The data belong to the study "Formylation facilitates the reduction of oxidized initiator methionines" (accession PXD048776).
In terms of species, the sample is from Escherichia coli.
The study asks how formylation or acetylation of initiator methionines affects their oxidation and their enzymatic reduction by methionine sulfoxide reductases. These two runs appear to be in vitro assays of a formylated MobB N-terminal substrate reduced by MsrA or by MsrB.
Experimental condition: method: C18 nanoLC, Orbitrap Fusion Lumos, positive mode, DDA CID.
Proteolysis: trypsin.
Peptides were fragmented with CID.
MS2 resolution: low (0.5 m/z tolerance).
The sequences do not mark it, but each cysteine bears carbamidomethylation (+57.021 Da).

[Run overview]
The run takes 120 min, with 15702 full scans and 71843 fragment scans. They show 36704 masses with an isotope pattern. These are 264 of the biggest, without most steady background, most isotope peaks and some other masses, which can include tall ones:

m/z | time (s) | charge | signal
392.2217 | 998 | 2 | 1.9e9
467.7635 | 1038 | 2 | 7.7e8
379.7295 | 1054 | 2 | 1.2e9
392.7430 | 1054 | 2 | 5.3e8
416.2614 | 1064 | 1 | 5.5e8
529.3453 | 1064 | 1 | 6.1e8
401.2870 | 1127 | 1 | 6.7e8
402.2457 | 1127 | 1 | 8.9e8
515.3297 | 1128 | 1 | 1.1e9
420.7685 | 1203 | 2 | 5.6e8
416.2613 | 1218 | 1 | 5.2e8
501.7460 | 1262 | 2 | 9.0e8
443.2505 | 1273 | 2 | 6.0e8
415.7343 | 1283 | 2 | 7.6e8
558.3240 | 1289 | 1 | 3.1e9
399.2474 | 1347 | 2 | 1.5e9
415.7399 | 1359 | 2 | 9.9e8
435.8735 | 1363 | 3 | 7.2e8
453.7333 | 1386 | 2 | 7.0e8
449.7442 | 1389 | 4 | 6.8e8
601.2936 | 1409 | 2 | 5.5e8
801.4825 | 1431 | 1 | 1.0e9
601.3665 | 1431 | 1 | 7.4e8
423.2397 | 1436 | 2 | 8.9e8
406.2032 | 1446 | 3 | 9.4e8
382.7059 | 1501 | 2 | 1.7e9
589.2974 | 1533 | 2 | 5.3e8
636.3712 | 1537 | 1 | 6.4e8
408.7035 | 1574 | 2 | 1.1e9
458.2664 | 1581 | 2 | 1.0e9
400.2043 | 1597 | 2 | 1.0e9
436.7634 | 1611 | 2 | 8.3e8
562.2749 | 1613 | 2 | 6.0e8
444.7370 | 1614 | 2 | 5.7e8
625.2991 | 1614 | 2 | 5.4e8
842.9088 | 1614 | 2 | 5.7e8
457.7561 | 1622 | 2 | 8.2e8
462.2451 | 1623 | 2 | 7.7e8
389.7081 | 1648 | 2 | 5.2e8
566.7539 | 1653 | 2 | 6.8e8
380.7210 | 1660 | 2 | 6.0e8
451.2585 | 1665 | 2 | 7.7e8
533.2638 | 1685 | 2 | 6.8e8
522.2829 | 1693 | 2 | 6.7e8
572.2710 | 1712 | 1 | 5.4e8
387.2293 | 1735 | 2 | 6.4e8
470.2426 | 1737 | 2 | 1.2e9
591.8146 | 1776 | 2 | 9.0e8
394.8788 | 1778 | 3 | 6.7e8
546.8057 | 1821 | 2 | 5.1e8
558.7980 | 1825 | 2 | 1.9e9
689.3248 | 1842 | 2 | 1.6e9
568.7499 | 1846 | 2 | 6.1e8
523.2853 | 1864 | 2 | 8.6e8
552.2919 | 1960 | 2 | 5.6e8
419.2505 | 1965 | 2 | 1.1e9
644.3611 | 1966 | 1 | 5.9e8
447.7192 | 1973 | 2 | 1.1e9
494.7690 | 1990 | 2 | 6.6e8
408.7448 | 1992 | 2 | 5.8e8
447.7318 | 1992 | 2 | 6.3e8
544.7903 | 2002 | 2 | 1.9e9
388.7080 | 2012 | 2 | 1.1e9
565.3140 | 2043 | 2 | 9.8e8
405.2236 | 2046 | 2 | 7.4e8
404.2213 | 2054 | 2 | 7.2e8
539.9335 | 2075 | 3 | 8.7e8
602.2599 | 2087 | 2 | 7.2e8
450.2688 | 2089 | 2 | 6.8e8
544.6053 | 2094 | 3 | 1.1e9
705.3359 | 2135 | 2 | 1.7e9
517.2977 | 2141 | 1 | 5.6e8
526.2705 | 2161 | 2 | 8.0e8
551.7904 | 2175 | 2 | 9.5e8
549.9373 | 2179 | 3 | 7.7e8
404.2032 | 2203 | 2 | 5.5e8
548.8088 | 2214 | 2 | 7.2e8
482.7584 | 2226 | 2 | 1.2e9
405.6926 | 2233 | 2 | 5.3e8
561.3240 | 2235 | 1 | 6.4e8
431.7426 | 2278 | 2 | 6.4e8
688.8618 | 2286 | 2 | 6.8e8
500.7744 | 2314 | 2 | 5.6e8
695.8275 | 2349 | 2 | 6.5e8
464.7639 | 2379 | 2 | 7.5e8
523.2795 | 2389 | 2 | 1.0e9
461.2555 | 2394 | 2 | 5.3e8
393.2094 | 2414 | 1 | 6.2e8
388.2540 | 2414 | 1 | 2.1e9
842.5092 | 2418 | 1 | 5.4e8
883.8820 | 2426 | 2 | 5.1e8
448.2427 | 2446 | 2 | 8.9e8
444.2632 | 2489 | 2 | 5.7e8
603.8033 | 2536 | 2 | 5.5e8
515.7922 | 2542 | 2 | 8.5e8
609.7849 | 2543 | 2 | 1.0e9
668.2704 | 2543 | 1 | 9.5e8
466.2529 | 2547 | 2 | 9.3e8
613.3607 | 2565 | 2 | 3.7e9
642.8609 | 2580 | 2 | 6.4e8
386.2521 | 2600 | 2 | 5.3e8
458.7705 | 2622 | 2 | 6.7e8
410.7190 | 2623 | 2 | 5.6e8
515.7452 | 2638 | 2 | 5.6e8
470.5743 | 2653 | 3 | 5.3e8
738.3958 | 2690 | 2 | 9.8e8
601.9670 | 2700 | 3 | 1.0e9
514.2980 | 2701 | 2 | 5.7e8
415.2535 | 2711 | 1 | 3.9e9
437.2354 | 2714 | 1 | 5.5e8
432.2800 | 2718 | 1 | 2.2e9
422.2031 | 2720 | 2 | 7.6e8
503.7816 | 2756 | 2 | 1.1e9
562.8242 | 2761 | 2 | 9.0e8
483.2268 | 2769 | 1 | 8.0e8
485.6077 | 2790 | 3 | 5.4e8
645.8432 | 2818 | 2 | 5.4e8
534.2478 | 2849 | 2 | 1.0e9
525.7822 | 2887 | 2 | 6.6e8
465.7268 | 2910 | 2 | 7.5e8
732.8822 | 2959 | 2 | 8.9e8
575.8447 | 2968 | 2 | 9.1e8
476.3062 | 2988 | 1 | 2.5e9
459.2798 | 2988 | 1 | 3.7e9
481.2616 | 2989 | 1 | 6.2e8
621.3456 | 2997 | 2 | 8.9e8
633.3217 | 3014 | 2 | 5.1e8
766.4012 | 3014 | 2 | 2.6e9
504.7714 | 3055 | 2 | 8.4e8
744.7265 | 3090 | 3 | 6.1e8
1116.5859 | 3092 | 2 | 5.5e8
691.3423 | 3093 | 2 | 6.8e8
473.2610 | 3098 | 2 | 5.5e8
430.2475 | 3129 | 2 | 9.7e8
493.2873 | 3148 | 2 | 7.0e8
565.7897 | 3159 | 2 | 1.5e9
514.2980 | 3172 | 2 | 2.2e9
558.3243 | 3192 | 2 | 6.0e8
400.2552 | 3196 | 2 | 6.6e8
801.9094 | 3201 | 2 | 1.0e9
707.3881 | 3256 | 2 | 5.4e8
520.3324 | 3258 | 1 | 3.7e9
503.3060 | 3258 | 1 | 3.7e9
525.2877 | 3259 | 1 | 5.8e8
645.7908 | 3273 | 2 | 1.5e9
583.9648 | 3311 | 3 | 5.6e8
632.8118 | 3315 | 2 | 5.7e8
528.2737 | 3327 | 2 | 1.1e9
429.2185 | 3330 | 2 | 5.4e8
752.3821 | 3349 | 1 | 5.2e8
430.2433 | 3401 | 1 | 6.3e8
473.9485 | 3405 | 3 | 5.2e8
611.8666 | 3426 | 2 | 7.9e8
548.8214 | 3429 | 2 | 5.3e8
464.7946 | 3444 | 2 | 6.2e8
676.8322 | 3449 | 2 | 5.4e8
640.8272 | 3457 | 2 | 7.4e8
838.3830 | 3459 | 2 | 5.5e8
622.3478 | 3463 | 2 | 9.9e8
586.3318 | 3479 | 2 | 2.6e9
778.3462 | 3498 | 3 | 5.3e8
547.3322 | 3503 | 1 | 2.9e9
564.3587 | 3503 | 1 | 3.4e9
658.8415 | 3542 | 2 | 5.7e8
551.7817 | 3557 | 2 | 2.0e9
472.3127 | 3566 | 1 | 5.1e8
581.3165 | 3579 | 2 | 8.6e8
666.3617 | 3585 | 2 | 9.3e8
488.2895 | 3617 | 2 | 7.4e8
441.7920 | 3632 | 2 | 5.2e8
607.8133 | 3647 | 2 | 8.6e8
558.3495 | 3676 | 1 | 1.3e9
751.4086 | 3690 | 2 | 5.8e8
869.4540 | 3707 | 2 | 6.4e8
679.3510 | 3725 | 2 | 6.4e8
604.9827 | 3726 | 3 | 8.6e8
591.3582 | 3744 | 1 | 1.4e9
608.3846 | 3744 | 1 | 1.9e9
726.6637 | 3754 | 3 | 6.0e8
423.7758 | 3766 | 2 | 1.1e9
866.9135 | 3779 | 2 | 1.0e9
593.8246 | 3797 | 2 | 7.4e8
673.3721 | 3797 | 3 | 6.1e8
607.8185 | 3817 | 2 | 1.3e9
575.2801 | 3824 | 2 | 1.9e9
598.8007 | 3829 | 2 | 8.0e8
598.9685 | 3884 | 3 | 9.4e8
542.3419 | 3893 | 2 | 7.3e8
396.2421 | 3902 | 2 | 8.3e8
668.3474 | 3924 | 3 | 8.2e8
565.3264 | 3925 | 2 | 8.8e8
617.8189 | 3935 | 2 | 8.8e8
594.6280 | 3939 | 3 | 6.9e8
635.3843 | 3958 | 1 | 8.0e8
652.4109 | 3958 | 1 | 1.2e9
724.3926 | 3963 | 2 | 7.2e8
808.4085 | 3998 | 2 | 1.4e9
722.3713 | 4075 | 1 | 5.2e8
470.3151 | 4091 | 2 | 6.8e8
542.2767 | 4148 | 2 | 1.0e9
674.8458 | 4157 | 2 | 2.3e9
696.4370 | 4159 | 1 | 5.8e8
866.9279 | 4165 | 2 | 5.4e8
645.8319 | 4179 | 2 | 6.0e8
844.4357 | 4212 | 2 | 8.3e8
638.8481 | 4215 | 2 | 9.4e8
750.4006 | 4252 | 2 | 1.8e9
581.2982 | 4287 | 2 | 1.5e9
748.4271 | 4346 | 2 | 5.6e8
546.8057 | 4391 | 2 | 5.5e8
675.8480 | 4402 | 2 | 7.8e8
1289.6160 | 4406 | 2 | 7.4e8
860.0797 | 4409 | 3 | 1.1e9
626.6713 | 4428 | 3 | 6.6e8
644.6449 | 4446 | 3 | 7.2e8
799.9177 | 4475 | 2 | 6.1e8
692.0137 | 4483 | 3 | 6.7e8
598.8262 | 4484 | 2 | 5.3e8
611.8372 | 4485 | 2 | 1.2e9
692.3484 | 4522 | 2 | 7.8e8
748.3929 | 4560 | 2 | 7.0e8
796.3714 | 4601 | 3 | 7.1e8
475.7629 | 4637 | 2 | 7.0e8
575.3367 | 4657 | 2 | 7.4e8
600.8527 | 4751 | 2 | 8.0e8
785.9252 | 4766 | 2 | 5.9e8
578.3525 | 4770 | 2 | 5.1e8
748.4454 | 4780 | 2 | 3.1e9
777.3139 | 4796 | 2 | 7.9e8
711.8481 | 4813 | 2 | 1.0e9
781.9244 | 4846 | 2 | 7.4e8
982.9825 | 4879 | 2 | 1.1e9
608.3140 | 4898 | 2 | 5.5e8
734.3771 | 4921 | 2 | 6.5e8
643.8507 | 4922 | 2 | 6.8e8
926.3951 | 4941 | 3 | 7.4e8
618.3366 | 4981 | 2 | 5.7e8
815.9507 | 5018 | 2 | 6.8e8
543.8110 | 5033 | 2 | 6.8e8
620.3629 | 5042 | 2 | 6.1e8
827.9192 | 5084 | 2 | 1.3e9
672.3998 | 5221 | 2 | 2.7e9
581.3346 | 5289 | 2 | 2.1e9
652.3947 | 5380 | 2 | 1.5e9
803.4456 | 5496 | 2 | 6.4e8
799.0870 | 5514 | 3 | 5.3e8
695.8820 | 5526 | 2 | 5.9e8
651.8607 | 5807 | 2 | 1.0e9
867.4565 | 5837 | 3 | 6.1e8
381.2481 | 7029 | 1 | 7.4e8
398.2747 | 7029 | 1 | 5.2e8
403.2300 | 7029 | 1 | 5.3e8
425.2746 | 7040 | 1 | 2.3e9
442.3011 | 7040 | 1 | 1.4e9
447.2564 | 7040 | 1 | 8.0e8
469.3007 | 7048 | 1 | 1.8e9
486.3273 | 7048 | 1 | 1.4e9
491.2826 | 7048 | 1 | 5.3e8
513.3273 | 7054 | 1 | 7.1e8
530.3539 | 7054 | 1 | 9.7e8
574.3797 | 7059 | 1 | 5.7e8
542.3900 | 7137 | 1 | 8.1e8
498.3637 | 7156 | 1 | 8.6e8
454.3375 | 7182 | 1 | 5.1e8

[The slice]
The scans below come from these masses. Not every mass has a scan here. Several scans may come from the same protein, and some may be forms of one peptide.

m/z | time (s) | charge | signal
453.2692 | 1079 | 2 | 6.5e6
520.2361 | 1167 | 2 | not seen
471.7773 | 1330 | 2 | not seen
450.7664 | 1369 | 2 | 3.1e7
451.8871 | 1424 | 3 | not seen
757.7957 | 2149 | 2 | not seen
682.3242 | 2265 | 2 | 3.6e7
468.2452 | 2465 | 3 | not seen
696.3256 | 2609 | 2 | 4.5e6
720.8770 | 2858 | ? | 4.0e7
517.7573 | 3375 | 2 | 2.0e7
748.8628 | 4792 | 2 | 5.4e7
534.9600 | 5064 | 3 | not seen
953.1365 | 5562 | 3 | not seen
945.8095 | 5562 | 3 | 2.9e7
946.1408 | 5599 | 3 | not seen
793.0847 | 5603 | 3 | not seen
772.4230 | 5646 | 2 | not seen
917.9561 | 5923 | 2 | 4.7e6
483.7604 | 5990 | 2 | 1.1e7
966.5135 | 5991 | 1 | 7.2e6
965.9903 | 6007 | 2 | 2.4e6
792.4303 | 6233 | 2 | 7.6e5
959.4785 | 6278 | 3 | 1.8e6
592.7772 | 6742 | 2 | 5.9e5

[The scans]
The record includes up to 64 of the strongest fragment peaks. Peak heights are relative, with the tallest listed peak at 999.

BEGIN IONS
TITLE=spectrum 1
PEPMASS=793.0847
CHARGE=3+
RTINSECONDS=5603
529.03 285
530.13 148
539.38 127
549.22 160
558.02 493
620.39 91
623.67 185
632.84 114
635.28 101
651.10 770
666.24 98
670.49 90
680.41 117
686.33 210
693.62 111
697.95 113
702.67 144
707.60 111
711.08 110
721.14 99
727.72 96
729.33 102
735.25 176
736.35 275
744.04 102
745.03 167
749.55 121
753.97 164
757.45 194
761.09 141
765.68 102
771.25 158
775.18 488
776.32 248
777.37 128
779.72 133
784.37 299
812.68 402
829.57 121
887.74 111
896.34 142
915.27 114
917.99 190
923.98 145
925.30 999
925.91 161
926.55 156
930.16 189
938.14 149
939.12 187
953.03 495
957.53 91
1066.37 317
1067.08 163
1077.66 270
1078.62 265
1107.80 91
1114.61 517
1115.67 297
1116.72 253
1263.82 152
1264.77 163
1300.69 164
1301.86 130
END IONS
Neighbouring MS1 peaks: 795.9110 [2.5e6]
Best candidate: TAQDLPQPLLWPQLQVSEGEK
Conf.: fairly high
Other contenders: n/a
Ion assignments: [(925.30, "y(16)^2+"), (651.10, "y(11)^2+"), (1114.61, "y(10)"), (558.02, "y(10)^2+"), (812.68, "y(14)^2+"), (1115.67, "y(10) 13C"), (1077.66, "b(10)"), (745.03, "b(13)^2+"), (1300.69, "y(11)"), (549.22, "y(5)"), (1301.86, "y(11) 13C"), (539.38, "b(10)^2+"), (915.27, "b(16)^2+"), (707.60, "y(12)^2+")]

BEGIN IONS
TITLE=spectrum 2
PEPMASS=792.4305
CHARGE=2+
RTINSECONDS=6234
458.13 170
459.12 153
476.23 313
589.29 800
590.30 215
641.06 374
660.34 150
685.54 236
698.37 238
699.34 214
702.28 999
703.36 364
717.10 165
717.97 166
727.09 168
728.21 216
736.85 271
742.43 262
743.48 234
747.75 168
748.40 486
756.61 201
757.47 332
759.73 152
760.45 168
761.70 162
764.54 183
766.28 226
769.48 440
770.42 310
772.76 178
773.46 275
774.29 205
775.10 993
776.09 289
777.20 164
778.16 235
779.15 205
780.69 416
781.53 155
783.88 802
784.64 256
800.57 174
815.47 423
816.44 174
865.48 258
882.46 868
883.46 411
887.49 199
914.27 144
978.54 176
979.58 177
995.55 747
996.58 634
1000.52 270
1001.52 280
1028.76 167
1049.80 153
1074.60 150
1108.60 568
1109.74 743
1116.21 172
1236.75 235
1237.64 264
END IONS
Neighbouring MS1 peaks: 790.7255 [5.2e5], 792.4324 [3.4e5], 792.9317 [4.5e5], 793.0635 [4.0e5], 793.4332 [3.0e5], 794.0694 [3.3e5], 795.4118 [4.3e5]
Best candidate: VLEELNALLLQEEA
Conf.: high
Other contenders: n/a
Ion assignments: [(702.28, "y(6)"), (882.46, "b(8)"), (783.88, "precursor-H2O^2+"), (589.29, "y(5)"), (995.55, "b(9)"), (1108.60, "b(10)"), (769.48, "b(7)"), (815.47, "y(7)"), (883.46, "b(8) 13C"), (703.36, "y(6) 13C"), (476.23, "y(4)"), (1000.52, "y(9)"), (865.48, "b(8)-NH3"), (698.37, "b(6)"), (1236.75, "b(11)"), (590.30, "y(5) 13C"), (978.54, "b(9)-NH3"), (816.44, "y(7) 13C"), (458.13, "y(4)-H2O")]

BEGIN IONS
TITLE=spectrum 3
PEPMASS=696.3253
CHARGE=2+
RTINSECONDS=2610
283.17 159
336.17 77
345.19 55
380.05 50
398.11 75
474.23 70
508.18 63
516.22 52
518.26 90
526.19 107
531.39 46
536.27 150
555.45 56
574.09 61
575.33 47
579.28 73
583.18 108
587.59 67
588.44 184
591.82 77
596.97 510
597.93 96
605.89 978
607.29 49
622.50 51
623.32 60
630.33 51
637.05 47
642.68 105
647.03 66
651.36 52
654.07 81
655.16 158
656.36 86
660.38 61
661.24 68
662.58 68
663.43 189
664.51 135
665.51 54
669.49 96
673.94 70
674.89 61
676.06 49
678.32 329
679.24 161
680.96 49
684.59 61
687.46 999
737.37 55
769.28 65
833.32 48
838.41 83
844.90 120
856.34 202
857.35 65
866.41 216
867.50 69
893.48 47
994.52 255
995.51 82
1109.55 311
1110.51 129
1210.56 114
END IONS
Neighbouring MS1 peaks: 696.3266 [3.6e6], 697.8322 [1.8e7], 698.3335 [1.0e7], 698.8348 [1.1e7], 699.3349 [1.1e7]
Best candidate: VHVSISNEGADTY
Conf.: high
Other contenders: n/a
Ion assignments: [(687.46, "precursor-H2O^2+"), (605.89, "b(12)^2+"), (596.97, "b(12)-H2O^2+"), (1109.55, "b(11)"), (994.52, "b(10)"), (866.41, "b(8)"), (856.34, "y(8)"), (283.17, "y(2)"), (655.16, "y(6)"), (536.27, "b(5)"), (1110.51, "b(11) 13C"), (1210.56, "b(12)"), (526.19, "y(5)"), (518.26, "b(5)-H2O"), (656.36, "y(6) 13C"), (838.41, "a(8) or y(8)-H2O"), (995.51, "b(10) 13C"), (336.17, "b(3)"), (398.11, "y(3)"), (867.50, "b(8) 13C"), (857.35, "y(8) 13C"), (769.28, "y(7)"), (623.32, "b(6)"), (737.37, "b(7)"), (380.05, "y(3)-H2O")]

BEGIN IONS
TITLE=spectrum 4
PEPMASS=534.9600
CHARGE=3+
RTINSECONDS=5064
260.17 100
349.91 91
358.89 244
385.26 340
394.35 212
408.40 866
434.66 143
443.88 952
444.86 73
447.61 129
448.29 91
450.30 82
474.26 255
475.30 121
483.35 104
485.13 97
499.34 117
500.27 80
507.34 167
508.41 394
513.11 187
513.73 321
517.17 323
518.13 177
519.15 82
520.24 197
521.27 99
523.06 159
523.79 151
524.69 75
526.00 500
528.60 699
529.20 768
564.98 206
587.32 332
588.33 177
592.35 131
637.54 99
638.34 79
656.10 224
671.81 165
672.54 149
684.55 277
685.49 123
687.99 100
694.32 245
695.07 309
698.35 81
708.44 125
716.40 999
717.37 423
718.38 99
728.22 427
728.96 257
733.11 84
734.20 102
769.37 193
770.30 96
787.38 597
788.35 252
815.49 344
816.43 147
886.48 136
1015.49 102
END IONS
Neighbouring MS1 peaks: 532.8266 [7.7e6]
Best candidate: M[Oxidation]IQRLR[Deamidated]AEIDNVK
Conf.: medium
Other contenders: M[Oxidation]IQ[Deamidated]RLRAEIDNVK [very low]; M[Oxidation]IQR[Deamidated]LRAEIDNVK [very low]
These differ only in where the modification sits.
Ion assignments, taking the likeliest candidate: [(443.88, "b(7)^2+"), (408.40, "b(6)^2+"), (529.20, "precursor-H2O^3+"), (728.22, "y(12)^2+"), (508.41, "b(8)^2+"), (815.49, "b(6)"), (564.98, "b(9)^2+"), (671.81, "y(11)^2+"), (816.43, "b(6) 13C"), (886.48, "b(7)"), (1015.49, "b(8)")]

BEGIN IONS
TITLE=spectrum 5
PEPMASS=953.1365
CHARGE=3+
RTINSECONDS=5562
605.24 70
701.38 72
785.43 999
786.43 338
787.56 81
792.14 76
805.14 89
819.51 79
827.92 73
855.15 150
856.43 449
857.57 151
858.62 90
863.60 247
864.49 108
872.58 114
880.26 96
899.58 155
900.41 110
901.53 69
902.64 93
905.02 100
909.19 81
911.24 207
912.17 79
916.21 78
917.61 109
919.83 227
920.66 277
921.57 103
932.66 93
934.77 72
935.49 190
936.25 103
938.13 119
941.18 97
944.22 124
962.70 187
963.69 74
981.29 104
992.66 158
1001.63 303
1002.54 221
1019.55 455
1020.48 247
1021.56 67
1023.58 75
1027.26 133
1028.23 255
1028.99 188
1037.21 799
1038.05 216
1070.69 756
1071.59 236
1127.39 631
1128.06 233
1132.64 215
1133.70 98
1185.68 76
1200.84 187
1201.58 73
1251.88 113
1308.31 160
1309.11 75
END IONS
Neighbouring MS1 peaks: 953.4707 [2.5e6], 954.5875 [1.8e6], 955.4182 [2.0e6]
Best candidate: IENTFLSEDQVDQLALYAPQATVNR with a sodium ion in place of a proton (+21.982 Da) (unlocalised)
Conf.: low
Other contenders: n/a
Ion assignments: [(785.43, "y(7)"), (1037.21, "b(18)^2+"), (1070.69, "y(19)^2+"), (1127.39, "y(20)^2+"), (1019.55, "y(9)"), (856.43, "y(8)"), (786.43, "y(7) 13C"), (1001.63, "b(17)^2+"), (863.60, "b(15)^2+"), (1020.48, "y(9) 13C"), (1132.64, "y(10)"), (962.70, "y(17)^2+"), (1200.84, "y(21)^2+"), (1308.31, "y(23)^2+"), (992.66, "b(17)-H2O^2+"), (857.57, "y(8) 13C"), (1027.26, "y(18)^2+"), (1133.70, "y(10) 13C"), (1185.68, "y(11)-H2O"), (827.92, "b(14)^2+"), (701.38, "b(6)-NH3"), (605.24, "b(5)")]

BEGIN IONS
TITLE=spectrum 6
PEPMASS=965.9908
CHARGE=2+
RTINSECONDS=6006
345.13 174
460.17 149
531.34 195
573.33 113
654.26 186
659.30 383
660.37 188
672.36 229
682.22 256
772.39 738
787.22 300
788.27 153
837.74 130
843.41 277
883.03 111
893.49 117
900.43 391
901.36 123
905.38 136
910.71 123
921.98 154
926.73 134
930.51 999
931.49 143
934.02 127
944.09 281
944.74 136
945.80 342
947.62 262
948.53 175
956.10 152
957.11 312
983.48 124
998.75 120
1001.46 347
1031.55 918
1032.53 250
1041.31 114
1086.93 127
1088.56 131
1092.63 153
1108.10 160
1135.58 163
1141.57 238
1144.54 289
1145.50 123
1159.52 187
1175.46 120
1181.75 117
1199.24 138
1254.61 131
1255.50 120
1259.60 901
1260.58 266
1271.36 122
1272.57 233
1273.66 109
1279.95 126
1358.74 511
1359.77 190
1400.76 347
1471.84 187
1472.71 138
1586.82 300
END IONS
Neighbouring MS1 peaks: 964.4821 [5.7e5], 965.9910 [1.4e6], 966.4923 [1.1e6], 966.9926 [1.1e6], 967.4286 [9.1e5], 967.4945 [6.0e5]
Best candidate: SALDWVDITSALQADPTK
Conf.: high
Other contenders: n/a
Ion assignments: [(930.51, "y(9)"), (1031.55, "y(10)"), (1259.60, "y(12)"), (772.39, "y(7)"), (1358.74, "y(13)"), (900.43, "b(8)"), (659.30, "y(6)"), (1400.76, "b(13)"), (1001.46, "b(9)"), (957.11, "precursor-H2O^2+"), (787.22, "b(7)"), (1586.82, "b(15)"), (1144.54, "y(11)"), (843.41, "y(8)"), (1260.58, "y(12) 13C"), (1032.53, "y(10) 13C"), (1141.57, "b(11)-H2O"), (1272.57, "b(12)"), (672.36, "b(6)"), (531.34, "y(5)"), (1359.77, "y(13) 13C"), (660.37, "y(6) 13C"), (1471.84, "b(14)"), (1159.52, "b(11)"), (654.26, "b(6)-H2O"), (345.13, "y(3)"), (788.27, "b(7) 13C"), (460.17, "y(4)"), (931.49, "y(9) 13C"), (1472.71, "b(14) 13C"), (1088.56, "b(10)"), (1254.61, "b(12)-H2O"), (983.48, "b(9)-H2O"), (1145.50, "y(11) 13C"), (901.36, "b(8) 13C"), (1255.50, "b(12)-H2O 13C"), (573.33, "b(5)"), (1273.66, "b(12) 13C")]

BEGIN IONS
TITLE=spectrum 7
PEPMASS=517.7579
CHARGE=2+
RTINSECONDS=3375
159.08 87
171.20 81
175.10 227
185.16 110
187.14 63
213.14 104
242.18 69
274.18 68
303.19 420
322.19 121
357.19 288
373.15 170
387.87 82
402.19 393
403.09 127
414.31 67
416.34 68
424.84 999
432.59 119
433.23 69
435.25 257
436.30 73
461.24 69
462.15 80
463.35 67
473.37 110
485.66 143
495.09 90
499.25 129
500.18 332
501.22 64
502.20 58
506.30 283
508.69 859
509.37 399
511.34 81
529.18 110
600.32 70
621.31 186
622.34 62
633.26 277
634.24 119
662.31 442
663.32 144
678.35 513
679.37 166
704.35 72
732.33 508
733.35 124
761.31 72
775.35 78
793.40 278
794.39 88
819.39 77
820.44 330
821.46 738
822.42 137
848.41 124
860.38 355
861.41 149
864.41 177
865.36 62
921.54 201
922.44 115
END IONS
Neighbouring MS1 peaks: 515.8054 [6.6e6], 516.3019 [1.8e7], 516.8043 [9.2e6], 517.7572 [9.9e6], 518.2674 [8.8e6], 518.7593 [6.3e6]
Best candidate: DAWM[Oxidation]IVQR
Conf.: high
Other contenders: n/a
Ion assignments: [(424.84, "y(6)^2+"), (508.69, "precursor-H2O^2+"), (732.33, "b(6)"), (662.31, "y(5)"), (303.19, "y(2)"), (402.19, "y(3)"), (860.38, "b(7)"), (633.26, "b(5)"), (175.10, "y(1)"), (373.15, "b(3)"), (861.41, "b(7) 13C"), (663.32, "y(5) 13C"), (403.09, "y(3) 13C"), (733.35, "b(6) 13C"), (848.41, "y(6)"), (634.24, "b(5) 13C"), (704.35, "a(6)"), (187.14, "b(2)")]

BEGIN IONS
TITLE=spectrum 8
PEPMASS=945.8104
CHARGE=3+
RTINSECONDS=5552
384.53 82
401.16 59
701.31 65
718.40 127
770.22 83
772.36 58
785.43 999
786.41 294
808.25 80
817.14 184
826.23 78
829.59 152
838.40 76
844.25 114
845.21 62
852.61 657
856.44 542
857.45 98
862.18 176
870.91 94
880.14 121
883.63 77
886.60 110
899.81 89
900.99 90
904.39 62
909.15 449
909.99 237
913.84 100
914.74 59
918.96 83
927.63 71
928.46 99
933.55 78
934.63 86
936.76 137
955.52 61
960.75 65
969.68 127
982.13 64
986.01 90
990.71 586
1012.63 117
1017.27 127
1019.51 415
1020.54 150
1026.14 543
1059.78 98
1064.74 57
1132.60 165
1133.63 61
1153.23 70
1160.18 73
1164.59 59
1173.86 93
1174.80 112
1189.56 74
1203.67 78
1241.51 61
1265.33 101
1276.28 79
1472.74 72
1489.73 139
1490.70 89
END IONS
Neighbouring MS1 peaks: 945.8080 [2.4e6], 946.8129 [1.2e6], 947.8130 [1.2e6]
Best candidate: IENTFLSEDQVDQLALYAPQATVNR
Conf.: fairly high
Other contenders: n/a
Ion assignments: [(785.43, "y(7)"), (852.61, "b(15)^2+"), (990.71, "b(17)^2+"), (1026.14, "b(18)^2+"), (856.44, "y(8)"), (909.15, "b(16)^2+"), (1019.51, "y(9)"), (786.41, "y(7) 13C"), (817.14, "b(14)^2+"), (1132.60, "y(10)"), (1020.54, "y(9) 13C"), (1017.27, "b(18)-H2O^2+"), (718.40, "b(6)"), (1265.33, "b(23)-H2O^2+"), (857.45, "y(8) 13C"), (1059.78, "y(19)^2+"), (1203.67, "y(11)"), (838.40, "y(8)-H2O"), (1189.56, "y(21)^2+"), (701.31, "b(6)-NH3"), (1133.63, "y(10) 13C")]

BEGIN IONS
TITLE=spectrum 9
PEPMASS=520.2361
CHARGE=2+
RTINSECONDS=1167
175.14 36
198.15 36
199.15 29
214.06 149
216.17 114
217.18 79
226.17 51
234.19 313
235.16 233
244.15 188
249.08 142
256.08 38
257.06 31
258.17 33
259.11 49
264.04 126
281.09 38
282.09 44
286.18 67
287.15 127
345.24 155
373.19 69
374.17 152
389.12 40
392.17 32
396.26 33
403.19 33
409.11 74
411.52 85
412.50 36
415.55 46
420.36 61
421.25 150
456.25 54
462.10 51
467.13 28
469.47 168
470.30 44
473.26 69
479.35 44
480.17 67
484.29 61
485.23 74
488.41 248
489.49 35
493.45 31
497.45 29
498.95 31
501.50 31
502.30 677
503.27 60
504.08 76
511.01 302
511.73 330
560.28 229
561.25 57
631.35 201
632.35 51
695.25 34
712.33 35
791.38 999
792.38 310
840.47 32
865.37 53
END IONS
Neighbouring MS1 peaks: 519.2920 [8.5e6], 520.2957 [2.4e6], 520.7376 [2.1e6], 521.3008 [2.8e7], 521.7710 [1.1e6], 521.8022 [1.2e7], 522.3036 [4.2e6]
Best candidate: TM[Oxidation]CASQGLR
Conf.: high
Other contenders: n/a
Ion assignments: [(791.38, "y(7)"), (792.38, "y(7) 13C"), (511.01, "precursor-H2O^2+"), (560.28, "y(5)"), (631.35, "y(6)"), (345.24, "y(3)"), (249.08, "b(2)"), (409.11, "b(3)"), (473.26, "y(4)"), (480.17, "b(4)"), (561.25, "y(5) 13C"), (456.25, "y(4)-NH3"), (865.37, "b(8)"), (632.35, "y(6) 13C"), (462.10, "b(4)-H2O"), (175.14, "y(1)"), (695.25, "b(6)")]

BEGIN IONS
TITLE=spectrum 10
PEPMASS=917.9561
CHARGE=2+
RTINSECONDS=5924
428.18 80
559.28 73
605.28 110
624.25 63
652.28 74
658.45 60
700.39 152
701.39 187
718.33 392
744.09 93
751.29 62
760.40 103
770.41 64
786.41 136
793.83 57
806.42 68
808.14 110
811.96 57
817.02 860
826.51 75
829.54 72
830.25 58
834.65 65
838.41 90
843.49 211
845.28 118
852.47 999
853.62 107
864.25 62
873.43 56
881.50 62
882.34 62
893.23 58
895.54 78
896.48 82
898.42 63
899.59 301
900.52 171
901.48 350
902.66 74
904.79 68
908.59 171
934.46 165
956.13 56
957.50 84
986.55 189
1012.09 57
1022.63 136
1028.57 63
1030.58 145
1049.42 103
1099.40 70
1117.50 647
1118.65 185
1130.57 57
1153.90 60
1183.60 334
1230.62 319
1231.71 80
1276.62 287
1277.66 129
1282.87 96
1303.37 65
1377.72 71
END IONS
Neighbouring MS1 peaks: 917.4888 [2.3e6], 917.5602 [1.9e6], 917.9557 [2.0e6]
Best candidate: IENTFLSEDQVDQLAL
Conf.: high
Other contenders: n/a
Ion assignments: [(1117.50, "y(10)"), (718.33, "b(6)"), (901.48, "y(8)"), (1230.62, "y(11)"), (1276.62, "b(11)"), (701.39, "b(6)-NH3"), (1118.65, "y(10) 13C"), (934.46, "b(8)"), (700.39, "b(6)-H2O"), (1030.58, "y(9)"), (786.41, "y(7)"), (1277.66, "b(11) 13C"), (605.28, "b(5)"), (1049.42, "b(9)"), (1231.71, "y(11) 13C"), (902.66, "y(8) 13C"), (559.28, "y(5)"), (1377.72, "y(12)"), (658.45, "y(6)")]

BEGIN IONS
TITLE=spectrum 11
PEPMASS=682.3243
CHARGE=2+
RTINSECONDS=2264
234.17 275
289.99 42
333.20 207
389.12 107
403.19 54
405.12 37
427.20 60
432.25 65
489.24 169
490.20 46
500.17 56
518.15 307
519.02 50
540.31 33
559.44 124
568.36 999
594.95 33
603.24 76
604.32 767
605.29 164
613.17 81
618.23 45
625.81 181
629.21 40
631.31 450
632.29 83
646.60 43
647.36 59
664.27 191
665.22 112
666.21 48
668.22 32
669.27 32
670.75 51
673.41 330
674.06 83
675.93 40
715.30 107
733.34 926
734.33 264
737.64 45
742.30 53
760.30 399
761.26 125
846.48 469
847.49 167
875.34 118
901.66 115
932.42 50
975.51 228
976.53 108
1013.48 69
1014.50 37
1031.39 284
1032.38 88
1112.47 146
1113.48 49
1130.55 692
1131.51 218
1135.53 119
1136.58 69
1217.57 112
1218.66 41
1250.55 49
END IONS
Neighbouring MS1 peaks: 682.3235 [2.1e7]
Best candidate: IDCEIEN[Deamidated]GVVSK
Conf.: high
Other contenders: n/a
Ion assignments: [(568.36, "y(10)^2+"), (733.34, "y(7)"), (604.32, "y(6)"), (1130.55, "b(10)"), (846.48, "y(8)"), (631.31, "b(5)"), (760.30, "b(6)"), (673.41, "precursor-H2O^2+"), (518.15, "b(4)"), (1031.39, "b(9)"), (234.17, "y(2)"), (734.33, "y(7) 13C"), (975.51, "y(9)"), (1131.51, "b(10) 13C"), (333.20, "y(3)"), (625.81, "y(11)^2+"), (489.24, "y(5)"), (847.49, "y(8) 13C"), (605.29, "y(6) 13C"), (1112.47, "b(10)-H2O"), (761.26, "b(6) 13C"), (559.44, "y(10)-H2O^2+"), (1135.53, "y(10)"), (875.34, "b(7)"), (1217.57, "b(11)"), (976.53, "y(9) 13C"), (389.12, "b(3)"), (715.30, "y(7)-H2O"), (1032.38, "b(9) 13C"), (632.29, "b(5) 13C"), (613.17, "b(5)-H2O"), (603.24, "a(5)"), (1136.58, "y(10) 13C"), (1013.48, "b(9)-H2O"), (432.25, "y(4)"), (500.17, "b(4)-H2O"), (742.30, "b(6)-H2O"), (519.02, "b(4) 13C"), (932.42, "b(8)"), (1250.55, "y(11)"), (1218.66, "b(11) 13C")]

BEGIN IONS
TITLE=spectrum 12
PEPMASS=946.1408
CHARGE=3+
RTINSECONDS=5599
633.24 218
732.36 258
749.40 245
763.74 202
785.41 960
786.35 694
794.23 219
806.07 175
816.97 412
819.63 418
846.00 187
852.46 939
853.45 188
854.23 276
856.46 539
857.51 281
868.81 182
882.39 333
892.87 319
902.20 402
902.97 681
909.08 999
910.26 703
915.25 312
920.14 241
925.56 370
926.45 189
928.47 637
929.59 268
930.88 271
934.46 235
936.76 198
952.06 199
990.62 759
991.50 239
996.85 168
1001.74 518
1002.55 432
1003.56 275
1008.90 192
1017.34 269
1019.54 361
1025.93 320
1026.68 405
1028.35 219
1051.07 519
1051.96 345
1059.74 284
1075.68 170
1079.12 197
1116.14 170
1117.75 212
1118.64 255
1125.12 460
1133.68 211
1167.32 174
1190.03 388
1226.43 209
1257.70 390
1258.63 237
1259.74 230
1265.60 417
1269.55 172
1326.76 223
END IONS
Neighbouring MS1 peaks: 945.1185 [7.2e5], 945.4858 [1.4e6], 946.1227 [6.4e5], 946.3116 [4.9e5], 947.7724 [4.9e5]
Best candidate: IENTFLSEDQVDQLALYAPQATVNR picked at isotope +1
Conf.: fairly high
Other contenders: n/a
Ion assignments: [(909.08, "b(16)^2+"), (785.41, "y(7)"), (852.46, "b(15)^2+"), (990.62, "b(17)^2+"), (856.46, "y(8)"), (816.97, "b(14)^2+"), (1190.03, "y(21)^2+"), (1019.54, "y(9)"), (1025.93, "b(18)^2+"), (1059.74, "y(19)^2+"), (857.51, "y(8) 13C"), (934.46, "b(8)"), (1116.14, "y(20)^2+")]

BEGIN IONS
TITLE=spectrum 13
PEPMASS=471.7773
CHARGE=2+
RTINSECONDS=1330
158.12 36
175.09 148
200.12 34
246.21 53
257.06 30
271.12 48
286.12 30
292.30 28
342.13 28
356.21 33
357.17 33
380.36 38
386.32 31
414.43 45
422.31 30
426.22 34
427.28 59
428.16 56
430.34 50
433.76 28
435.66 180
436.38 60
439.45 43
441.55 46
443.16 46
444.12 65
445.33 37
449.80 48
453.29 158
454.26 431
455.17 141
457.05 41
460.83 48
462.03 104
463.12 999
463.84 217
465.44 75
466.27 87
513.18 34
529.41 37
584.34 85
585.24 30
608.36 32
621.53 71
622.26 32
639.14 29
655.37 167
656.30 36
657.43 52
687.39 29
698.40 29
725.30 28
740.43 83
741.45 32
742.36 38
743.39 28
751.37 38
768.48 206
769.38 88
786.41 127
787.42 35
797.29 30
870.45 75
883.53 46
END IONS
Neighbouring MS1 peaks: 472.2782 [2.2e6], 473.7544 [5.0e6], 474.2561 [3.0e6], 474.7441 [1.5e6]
Best candidate: REQVAALR
Conf.: high
Other contenders: n/a
Ion assignments: [(463.12, "precursor-H2O^2+"), (768.48, "b(7)"), (655.37, "b(6)"), (175.09, "y(1)"), (786.41, "y(7)"), (769.38, "b(7) 13C"), (584.34, "b(5)"), (740.43, "a(7)"), (657.43, "y(6)"), (430.34, "y(4)"), (751.37, "b(7)-NH3"), (529.41, "y(5)"), (158.12, "y(1)-NH3"), (656.30, "b(6) 13C"), (787.42, "y(7) 13C"), (386.32, "a(3)"), (585.24, "b(5) 13C"), (286.12, "b(2)")]

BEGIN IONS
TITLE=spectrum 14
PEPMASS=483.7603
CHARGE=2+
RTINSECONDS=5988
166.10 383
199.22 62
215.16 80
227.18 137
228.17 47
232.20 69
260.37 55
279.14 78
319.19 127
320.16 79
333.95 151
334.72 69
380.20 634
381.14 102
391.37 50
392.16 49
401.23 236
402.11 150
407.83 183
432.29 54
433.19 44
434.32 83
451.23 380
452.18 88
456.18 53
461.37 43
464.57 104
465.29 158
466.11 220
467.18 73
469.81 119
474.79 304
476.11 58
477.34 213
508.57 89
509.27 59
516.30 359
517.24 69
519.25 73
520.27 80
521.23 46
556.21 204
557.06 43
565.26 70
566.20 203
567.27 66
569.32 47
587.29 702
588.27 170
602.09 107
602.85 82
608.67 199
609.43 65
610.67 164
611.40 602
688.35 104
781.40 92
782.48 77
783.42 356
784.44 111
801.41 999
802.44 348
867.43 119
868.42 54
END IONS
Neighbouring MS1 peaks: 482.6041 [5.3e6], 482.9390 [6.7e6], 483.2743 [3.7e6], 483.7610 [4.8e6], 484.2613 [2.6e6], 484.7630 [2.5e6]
Best candidate: SSILDATIF
Conf.: high
Other contenders: n/a
Ion assignments: [(801.41, "b(8)"), (587.29, "b(6)"), (380.20, "y(3)"), (166.10, "y(1)"), (451.23, "y(4)"), (516.30, "b(5)"), (783.42, "b(8)-H2O"), (802.44, "b(8) 13C"), (474.79, "precursor-H2O^2+"), (401.23, "b(4)"), (566.20, "y(5)"), (588.27, "b(6) 13C"), (784.44, "b(8)-H2O 13C"), (688.35, "b(7)"), (381.14, "y(3) 13C"), (452.18, "y(4) 13C"), (279.14, "y(2)"), (517.24, "b(5) 13C"), (567.27, "y(5) 13C"), (569.32, "b(6)-H2O")]

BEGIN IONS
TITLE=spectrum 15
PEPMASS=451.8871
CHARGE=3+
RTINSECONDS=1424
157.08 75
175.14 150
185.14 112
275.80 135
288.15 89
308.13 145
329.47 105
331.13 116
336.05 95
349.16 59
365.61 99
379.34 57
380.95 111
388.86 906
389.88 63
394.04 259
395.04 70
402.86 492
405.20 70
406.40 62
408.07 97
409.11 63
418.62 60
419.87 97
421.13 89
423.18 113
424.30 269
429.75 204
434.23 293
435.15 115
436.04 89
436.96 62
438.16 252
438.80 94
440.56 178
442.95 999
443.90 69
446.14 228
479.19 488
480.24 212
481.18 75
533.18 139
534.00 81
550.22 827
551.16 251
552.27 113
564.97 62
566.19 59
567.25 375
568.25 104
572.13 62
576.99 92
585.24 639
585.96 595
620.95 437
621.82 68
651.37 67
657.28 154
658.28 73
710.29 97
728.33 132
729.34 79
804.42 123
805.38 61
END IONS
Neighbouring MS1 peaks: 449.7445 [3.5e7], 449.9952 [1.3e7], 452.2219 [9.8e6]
Best candidate: LADKNDFAAM[Oxidation]NK
Conf.: high
Other contenders: n/a
Ion assignments: [(550.22, "y(5)"), (585.24, "y(10)^2+"), (402.86, "b(7)^2+"), (479.19, "y(4)"), (620.95, "y(11)^2+"), (438.16, "b(8)^2+"), (551.16, "y(5) 13C"), (446.14, "precursor-H2O^3+"), (480.24, "y(4) 13C"), (657.28, "b(6)"), (533.18, "y(5)-NH3"), (275.80, "y(5)^2+"), (804.42, "b(7)"), (185.14, "b(2)"), (329.47, "b(6)^2+"), (408.07, "y(3)"), (157.08, "a(2)"), (658.28, "b(6) 13C"), (805.38, "b(7) 13C"), (349.16, "y(6)^2+")]

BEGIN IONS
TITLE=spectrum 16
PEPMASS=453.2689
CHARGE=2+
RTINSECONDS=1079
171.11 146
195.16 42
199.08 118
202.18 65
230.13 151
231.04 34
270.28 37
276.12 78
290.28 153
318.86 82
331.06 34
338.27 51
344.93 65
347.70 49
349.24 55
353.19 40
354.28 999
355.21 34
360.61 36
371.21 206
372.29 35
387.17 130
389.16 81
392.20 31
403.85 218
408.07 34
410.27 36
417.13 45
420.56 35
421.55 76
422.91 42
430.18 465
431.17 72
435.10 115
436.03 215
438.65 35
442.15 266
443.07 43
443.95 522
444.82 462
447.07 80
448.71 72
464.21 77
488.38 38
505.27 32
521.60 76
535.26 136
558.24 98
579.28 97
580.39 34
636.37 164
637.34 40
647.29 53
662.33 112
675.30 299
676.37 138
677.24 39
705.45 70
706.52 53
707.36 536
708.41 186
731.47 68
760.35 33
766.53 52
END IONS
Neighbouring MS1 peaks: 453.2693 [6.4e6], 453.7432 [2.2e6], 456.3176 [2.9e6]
Best candidate: VVAGHAPVR
Conf.: high
Other contenders: n/a
Ion assignments: [(354.28, "y(7)^2+"), (707.36, "y(7)"), (443.95, "precursor-H2O^2+"), (442.15, "y(4)"), (403.85, "y(8)^2+"), (371.21, "y(3)"), (708.41, "y(7) 13C"), (636.37, "y(6)"), (290.28, "y(5)^2+"), (171.11, "a(2)"), (535.26, "b(6)"), (199.08, "b(2)"), (579.28, "y(5)"), (318.86, "y(6)^2+"), (464.21, "b(5)"), (731.47, "b(8)"), (443.07, "y(4) 13C"), (353.19, "y(3)-H2O"), (637.34, "y(6) 13C"), (270.28, "b(3)"), (372.29, "y(3) 13C"), (580.39, "y(5) 13C")]

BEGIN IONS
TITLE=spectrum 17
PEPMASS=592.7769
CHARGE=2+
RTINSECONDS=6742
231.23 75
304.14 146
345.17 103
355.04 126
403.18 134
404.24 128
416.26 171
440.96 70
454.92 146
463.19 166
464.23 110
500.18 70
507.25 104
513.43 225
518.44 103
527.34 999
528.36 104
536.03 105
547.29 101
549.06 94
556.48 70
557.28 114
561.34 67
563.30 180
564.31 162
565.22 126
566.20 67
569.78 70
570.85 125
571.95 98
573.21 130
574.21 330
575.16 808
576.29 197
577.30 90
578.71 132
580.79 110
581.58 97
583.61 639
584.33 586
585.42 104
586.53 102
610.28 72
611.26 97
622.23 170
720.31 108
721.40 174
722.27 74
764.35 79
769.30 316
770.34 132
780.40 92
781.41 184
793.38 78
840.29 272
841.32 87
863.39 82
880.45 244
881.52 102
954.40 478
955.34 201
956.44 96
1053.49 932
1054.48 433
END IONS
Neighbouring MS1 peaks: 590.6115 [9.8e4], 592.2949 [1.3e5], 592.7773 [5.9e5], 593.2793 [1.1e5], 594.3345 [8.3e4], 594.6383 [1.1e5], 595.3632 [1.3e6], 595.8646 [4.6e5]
Best candidate: DLYDDFANVL
Conf.: high
Other contenders: n/a
Ion assignments: [(1053.49, "b(9)"), (583.61, "precursor-H2O^2+"), (954.40, "b(8)"), (1054.48, "b(9) 13C"), (769.30, "b(6)"), (840.29, "b(7)"), (955.34, "b(8) 13C"), (563.30, "y(5)"), (416.26, "y(4)"), (622.23, "b(5)"), (770.34, "b(6) 13C"), (507.25, "b(4)"), (345.17, "y(3)"), (956.44, "y(8)"), (841.32, "b(7) 13C"), (793.38, "y(7)"), (231.23, "y(2)")]

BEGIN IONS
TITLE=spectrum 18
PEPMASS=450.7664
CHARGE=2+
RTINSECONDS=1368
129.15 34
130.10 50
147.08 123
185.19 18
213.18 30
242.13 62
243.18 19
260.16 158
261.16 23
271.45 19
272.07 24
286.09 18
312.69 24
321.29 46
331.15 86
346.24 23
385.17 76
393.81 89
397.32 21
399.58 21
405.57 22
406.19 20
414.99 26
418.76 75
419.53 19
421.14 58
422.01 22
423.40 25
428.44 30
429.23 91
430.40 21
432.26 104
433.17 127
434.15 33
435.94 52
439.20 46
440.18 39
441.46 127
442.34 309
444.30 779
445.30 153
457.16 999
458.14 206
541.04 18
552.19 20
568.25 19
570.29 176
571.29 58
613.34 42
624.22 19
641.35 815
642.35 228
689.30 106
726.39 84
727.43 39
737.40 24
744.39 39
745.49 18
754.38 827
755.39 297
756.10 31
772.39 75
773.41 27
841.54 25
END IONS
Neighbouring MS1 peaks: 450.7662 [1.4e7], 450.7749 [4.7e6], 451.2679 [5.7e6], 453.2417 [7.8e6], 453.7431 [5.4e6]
Best candidate: RANDIALK
Conf.: high
Other contenders: n/a
Ion assignments: [(457.16, "b(4)"), (754.38, "b(7)"), (641.35, "b(6)"), (444.30, "y(4)"), (755.39, "b(7) 13C"), (642.35, "b(6) 13C"), (458.14, "b(4) 13C"), (570.29, "b(5)"), (260.16, "y(2)"), (445.30, "y(4) 13C"), (147.08, "y(1)"), (429.23, "a(4)"), (331.15, "y(3)"), (726.39, "y(7)-H2O or a(7)"), (242.13, "y(2)-H2O"), (571.29, "b(5) 13C"), (130.10, "y(1)-NH3"), (439.20, "b(4)-H2O"), (613.34, "a(6)"), (744.39, "y(7)"), (737.40, "b(7)-NH3"), (745.49, "y(7) 13C")]

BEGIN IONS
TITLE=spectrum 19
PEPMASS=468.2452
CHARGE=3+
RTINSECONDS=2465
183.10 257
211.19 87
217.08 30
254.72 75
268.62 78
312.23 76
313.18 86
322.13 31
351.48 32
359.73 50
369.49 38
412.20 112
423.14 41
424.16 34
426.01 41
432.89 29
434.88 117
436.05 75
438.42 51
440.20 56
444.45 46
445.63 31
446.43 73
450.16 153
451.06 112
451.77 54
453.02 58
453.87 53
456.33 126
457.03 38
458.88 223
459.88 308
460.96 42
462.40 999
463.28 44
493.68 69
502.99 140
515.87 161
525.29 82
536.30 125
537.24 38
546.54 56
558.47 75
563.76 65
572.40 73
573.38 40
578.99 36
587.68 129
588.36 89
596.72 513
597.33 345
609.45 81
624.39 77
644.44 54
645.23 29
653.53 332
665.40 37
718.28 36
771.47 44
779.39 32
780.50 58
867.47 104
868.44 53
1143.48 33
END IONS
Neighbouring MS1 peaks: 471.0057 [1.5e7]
Best candidate: PITSHSDEYLIK
Conf.: high
Other contenders: n/a
Ion assignments: [(462.40, "precursor-H2O^3+"), (596.72, "y(10)^2+"), (653.53, "y(11)^2+"), (183.10, "a(2)"), (515.87, "b(9)^2+"), (502.99, "y(8)^2+"), (536.30, "b(5) or y(4)"), (867.47, "y(7) or b(8)"), (211.19, "b(2)"), (572.40, "b(10)^2+"), (780.50, "y(6)"), (546.54, "y(9)^2+"), (665.40, "y(5)"), (1143.48, "b(10)")]

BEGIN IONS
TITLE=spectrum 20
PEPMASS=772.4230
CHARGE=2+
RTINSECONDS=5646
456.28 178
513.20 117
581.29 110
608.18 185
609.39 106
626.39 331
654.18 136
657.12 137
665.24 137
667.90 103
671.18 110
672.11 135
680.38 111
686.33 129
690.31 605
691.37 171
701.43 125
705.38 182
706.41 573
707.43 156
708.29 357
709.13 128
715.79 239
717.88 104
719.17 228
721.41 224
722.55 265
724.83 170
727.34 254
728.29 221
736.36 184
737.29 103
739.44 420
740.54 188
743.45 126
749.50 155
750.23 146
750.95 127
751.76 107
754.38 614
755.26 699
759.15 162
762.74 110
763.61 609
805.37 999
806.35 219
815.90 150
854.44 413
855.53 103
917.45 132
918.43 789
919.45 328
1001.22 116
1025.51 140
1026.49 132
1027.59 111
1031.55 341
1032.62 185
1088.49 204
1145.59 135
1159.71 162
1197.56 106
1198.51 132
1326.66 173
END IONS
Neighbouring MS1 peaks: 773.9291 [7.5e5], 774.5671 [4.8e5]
Best candidate: VTLAQLLDPM[Oxidation]VEAK
Conf.: high
Other contenders: n/a
Ion assignments: [(805.37, "y(7)"), (918.43, "y(8)"), (763.61, "precursor-H2O^2+"), (690.31, "y(6)"), (739.44, "b(7)"), (854.44, "b(8)"), (1031.55, "y(9)"), (626.39, "b(6)"), (919.45, "y(8) 13C"), (721.41, "b(7)-H2O"), (806.35, "y(7) 13C"), (740.54, "b(7) 13C"), (1032.62, "y(9) 13C"), (1326.66, "b(12)"), (691.37, "y(6) 13C"), (1159.71, "y(10)"), (513.20, "b(5)"), (1197.56, "b(11)"), (855.53, "b(8) 13C")]

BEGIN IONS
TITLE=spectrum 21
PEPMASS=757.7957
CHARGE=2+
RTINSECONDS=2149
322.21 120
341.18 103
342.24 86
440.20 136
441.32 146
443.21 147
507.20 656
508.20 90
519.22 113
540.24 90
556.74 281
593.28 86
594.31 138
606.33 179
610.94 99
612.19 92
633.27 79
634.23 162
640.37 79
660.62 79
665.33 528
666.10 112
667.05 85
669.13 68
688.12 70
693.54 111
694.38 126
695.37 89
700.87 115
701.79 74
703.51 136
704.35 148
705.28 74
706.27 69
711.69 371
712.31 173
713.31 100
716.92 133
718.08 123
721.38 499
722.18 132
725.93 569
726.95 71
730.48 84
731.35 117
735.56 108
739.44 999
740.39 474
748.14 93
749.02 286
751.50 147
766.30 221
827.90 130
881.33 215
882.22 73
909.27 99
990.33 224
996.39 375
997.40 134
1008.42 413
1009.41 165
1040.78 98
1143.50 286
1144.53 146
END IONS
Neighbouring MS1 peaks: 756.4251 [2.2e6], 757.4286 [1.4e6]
Best candidate: GGAWM[Oxidation]DDCVGQM[Oxidation]R
Conf.: high
Other contenders: n/a
Ion assignments: [(507.20, "y(4)"), (665.33, "y(10)^2+"), (1008.42, "b(9)"), (996.39, "y(8)"), (1143.50, "y(9)"), (749.02, "precursor-H2O^2+"), (990.33, "b(9)-H2O"), (766.30, "y(6)"), (881.33, "y(7)"), (606.33, "y(5)"), (1009.41, "b(9) 13C"), (634.23, "b(6)"), (441.32, "y(7)^2+"), (1144.53, "y(9) 13C"), (997.40, "y(8) 13C"), (322.21, "y(2)"), (700.87, "y(11)^2+"), (519.22, "b(5)"), (909.27, "b(8)"), (508.20, "y(4) 13C"), (882.22, "y(7) 13C")]

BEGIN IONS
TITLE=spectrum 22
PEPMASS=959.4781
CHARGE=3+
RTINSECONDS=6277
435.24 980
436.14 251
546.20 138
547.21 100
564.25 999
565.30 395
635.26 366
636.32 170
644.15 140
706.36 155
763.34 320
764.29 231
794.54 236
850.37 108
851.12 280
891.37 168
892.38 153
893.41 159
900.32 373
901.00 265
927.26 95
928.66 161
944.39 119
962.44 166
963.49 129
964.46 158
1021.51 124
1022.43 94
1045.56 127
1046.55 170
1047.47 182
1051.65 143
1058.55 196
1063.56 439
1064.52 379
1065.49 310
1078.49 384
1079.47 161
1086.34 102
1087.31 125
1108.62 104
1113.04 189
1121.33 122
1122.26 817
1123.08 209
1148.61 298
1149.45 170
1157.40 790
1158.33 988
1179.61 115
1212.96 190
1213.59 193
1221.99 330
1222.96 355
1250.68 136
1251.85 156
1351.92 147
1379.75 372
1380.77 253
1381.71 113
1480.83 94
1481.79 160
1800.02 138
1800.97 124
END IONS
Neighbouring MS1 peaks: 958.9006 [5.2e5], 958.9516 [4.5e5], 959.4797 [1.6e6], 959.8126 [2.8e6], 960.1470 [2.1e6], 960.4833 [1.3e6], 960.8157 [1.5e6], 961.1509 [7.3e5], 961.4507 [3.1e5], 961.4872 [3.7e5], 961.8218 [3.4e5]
Best candidate: VSELSM[Oxidation]VEATPELLALVGEEGAAEPYR
Conf.: fairly high
Other contenders: n/a
Ion assignments: [(564.25, "y(4)"), (435.24, "y(3)"), (1157.40, "b(23)^2+"), (1063.56, "b(10)"), (565.30, "y(4) 13C"), (1078.49, "y(10)"), (900.32, "b(17)^2+"), (635.26, "y(5)"), (1221.99, "b(24)^2+"), (763.34, "y(7)"), (436.14, "y(3) 13C"), (794.54, "y(15)^2+"), (636.32, "y(5) 13C"), (891.37, "b(8)"), (962.44, "b(9)"), (928.66, "b(18)^2+"), (1079.47, "y(10) 13C"), (706.36, "y(6)"), (892.38, "y(8)"), (1351.92, "b(26)^2+"), (546.20, "y(4)-H2O"), (963.49, "b(9) 13C"), (1045.56, "b(10)-H2O"), (1021.51, "y(9)"), (944.39, "b(9)-H2O"), (1086.34, "b(21)^2+"), (1022.43, "y(9) 13C")]

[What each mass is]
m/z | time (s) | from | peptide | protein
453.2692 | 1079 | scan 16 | VVAGHAPVR | yoaB
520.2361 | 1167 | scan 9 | TM[Oxidation]CASQGLR | udp
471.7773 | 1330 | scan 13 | REQVAALR | ydbK
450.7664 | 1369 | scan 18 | RANDIALK | pyrI
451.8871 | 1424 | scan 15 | LADKNDFAAM[Oxidation]NK | yoaB
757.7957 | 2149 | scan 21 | GGAWM[Oxidation]DDCVGQM[Oxidation]R | prlC
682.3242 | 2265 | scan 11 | IDCEIEN[Deamidated]GVVSK | hybC
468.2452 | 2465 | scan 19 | PITSHSDEYLIK | hybC
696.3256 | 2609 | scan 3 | VHVSISNEGADTY | pliG
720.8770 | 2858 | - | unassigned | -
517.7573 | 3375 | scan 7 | DAWM[Oxidation]IVQR | hybC
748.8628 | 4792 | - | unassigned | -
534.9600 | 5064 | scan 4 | M[Oxidation]IQRLR[Deamidated]AEIDNVK (site uncertain) | KRT5 of Homo sapiens (or a close relative), a contaminant
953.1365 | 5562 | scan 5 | IENTFLSEDQVDQLALYAPQATVNR with a sodium ion in place of a proton (+21.982 Da) (unlocalised) (only a guess) | pyrI, if the peptide is right
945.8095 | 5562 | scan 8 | IENTFLSEDQVDQLALYAPQATVNR | pyrI
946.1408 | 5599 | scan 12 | IENTFLSEDQVDQLALYAPQATVNR picked at isotope +1 | pyrI
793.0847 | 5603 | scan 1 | TAQDLPQPLLWPQLQVSEGEK | waaF
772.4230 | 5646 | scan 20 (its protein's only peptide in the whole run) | VTLAQLLDPM[Oxidation]VEAK | dcm (rests on one peptide)
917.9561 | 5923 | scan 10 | IENTFLSEDQVDQLAL | pyrI
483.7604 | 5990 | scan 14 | SSILDATIF | yoaB
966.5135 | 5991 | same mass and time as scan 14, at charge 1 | SSILDATIF | yoaB
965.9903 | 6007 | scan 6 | SALDWVDITSALQADPTK | hybC
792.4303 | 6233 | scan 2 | VLEELNALLLQEEA | waaF
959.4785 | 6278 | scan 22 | VSELSM[Oxidation]VEATPELLALVGEEGAAEPYR | ppc
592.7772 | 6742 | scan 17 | DLYDDFANVL | murC

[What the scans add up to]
- Scans 1 and 2: 2 peptides of Lipopolysaccharide heptosyltransferase 2 (waaF, P37692). These scans cover residues 147-167 and 335-348 of its 348 residues.
- Scans 6, 7, 11 and 19: 4 peptides of Hydrogenase-2 large chain (hybC, P0ACE1). These scans cover residues 19-30, 52-59, 112-129 and 314-325 of its 567 residues.
- Scans 8, 10, 12 and 18: 3 peptides of Aspartate carbamoyltransferase regulatory chain (pyrI, P0A7F5). These scans cover residues 61-85 and 130-137 of its 153 residues. Scan 5 may belong here too.
- Scans 14, 15 and 16: 3 peptides of RutC family protein YoaB (yoaB, P0AEB7). These scans cover residues 58-78 and 84-92 of its 114 residues.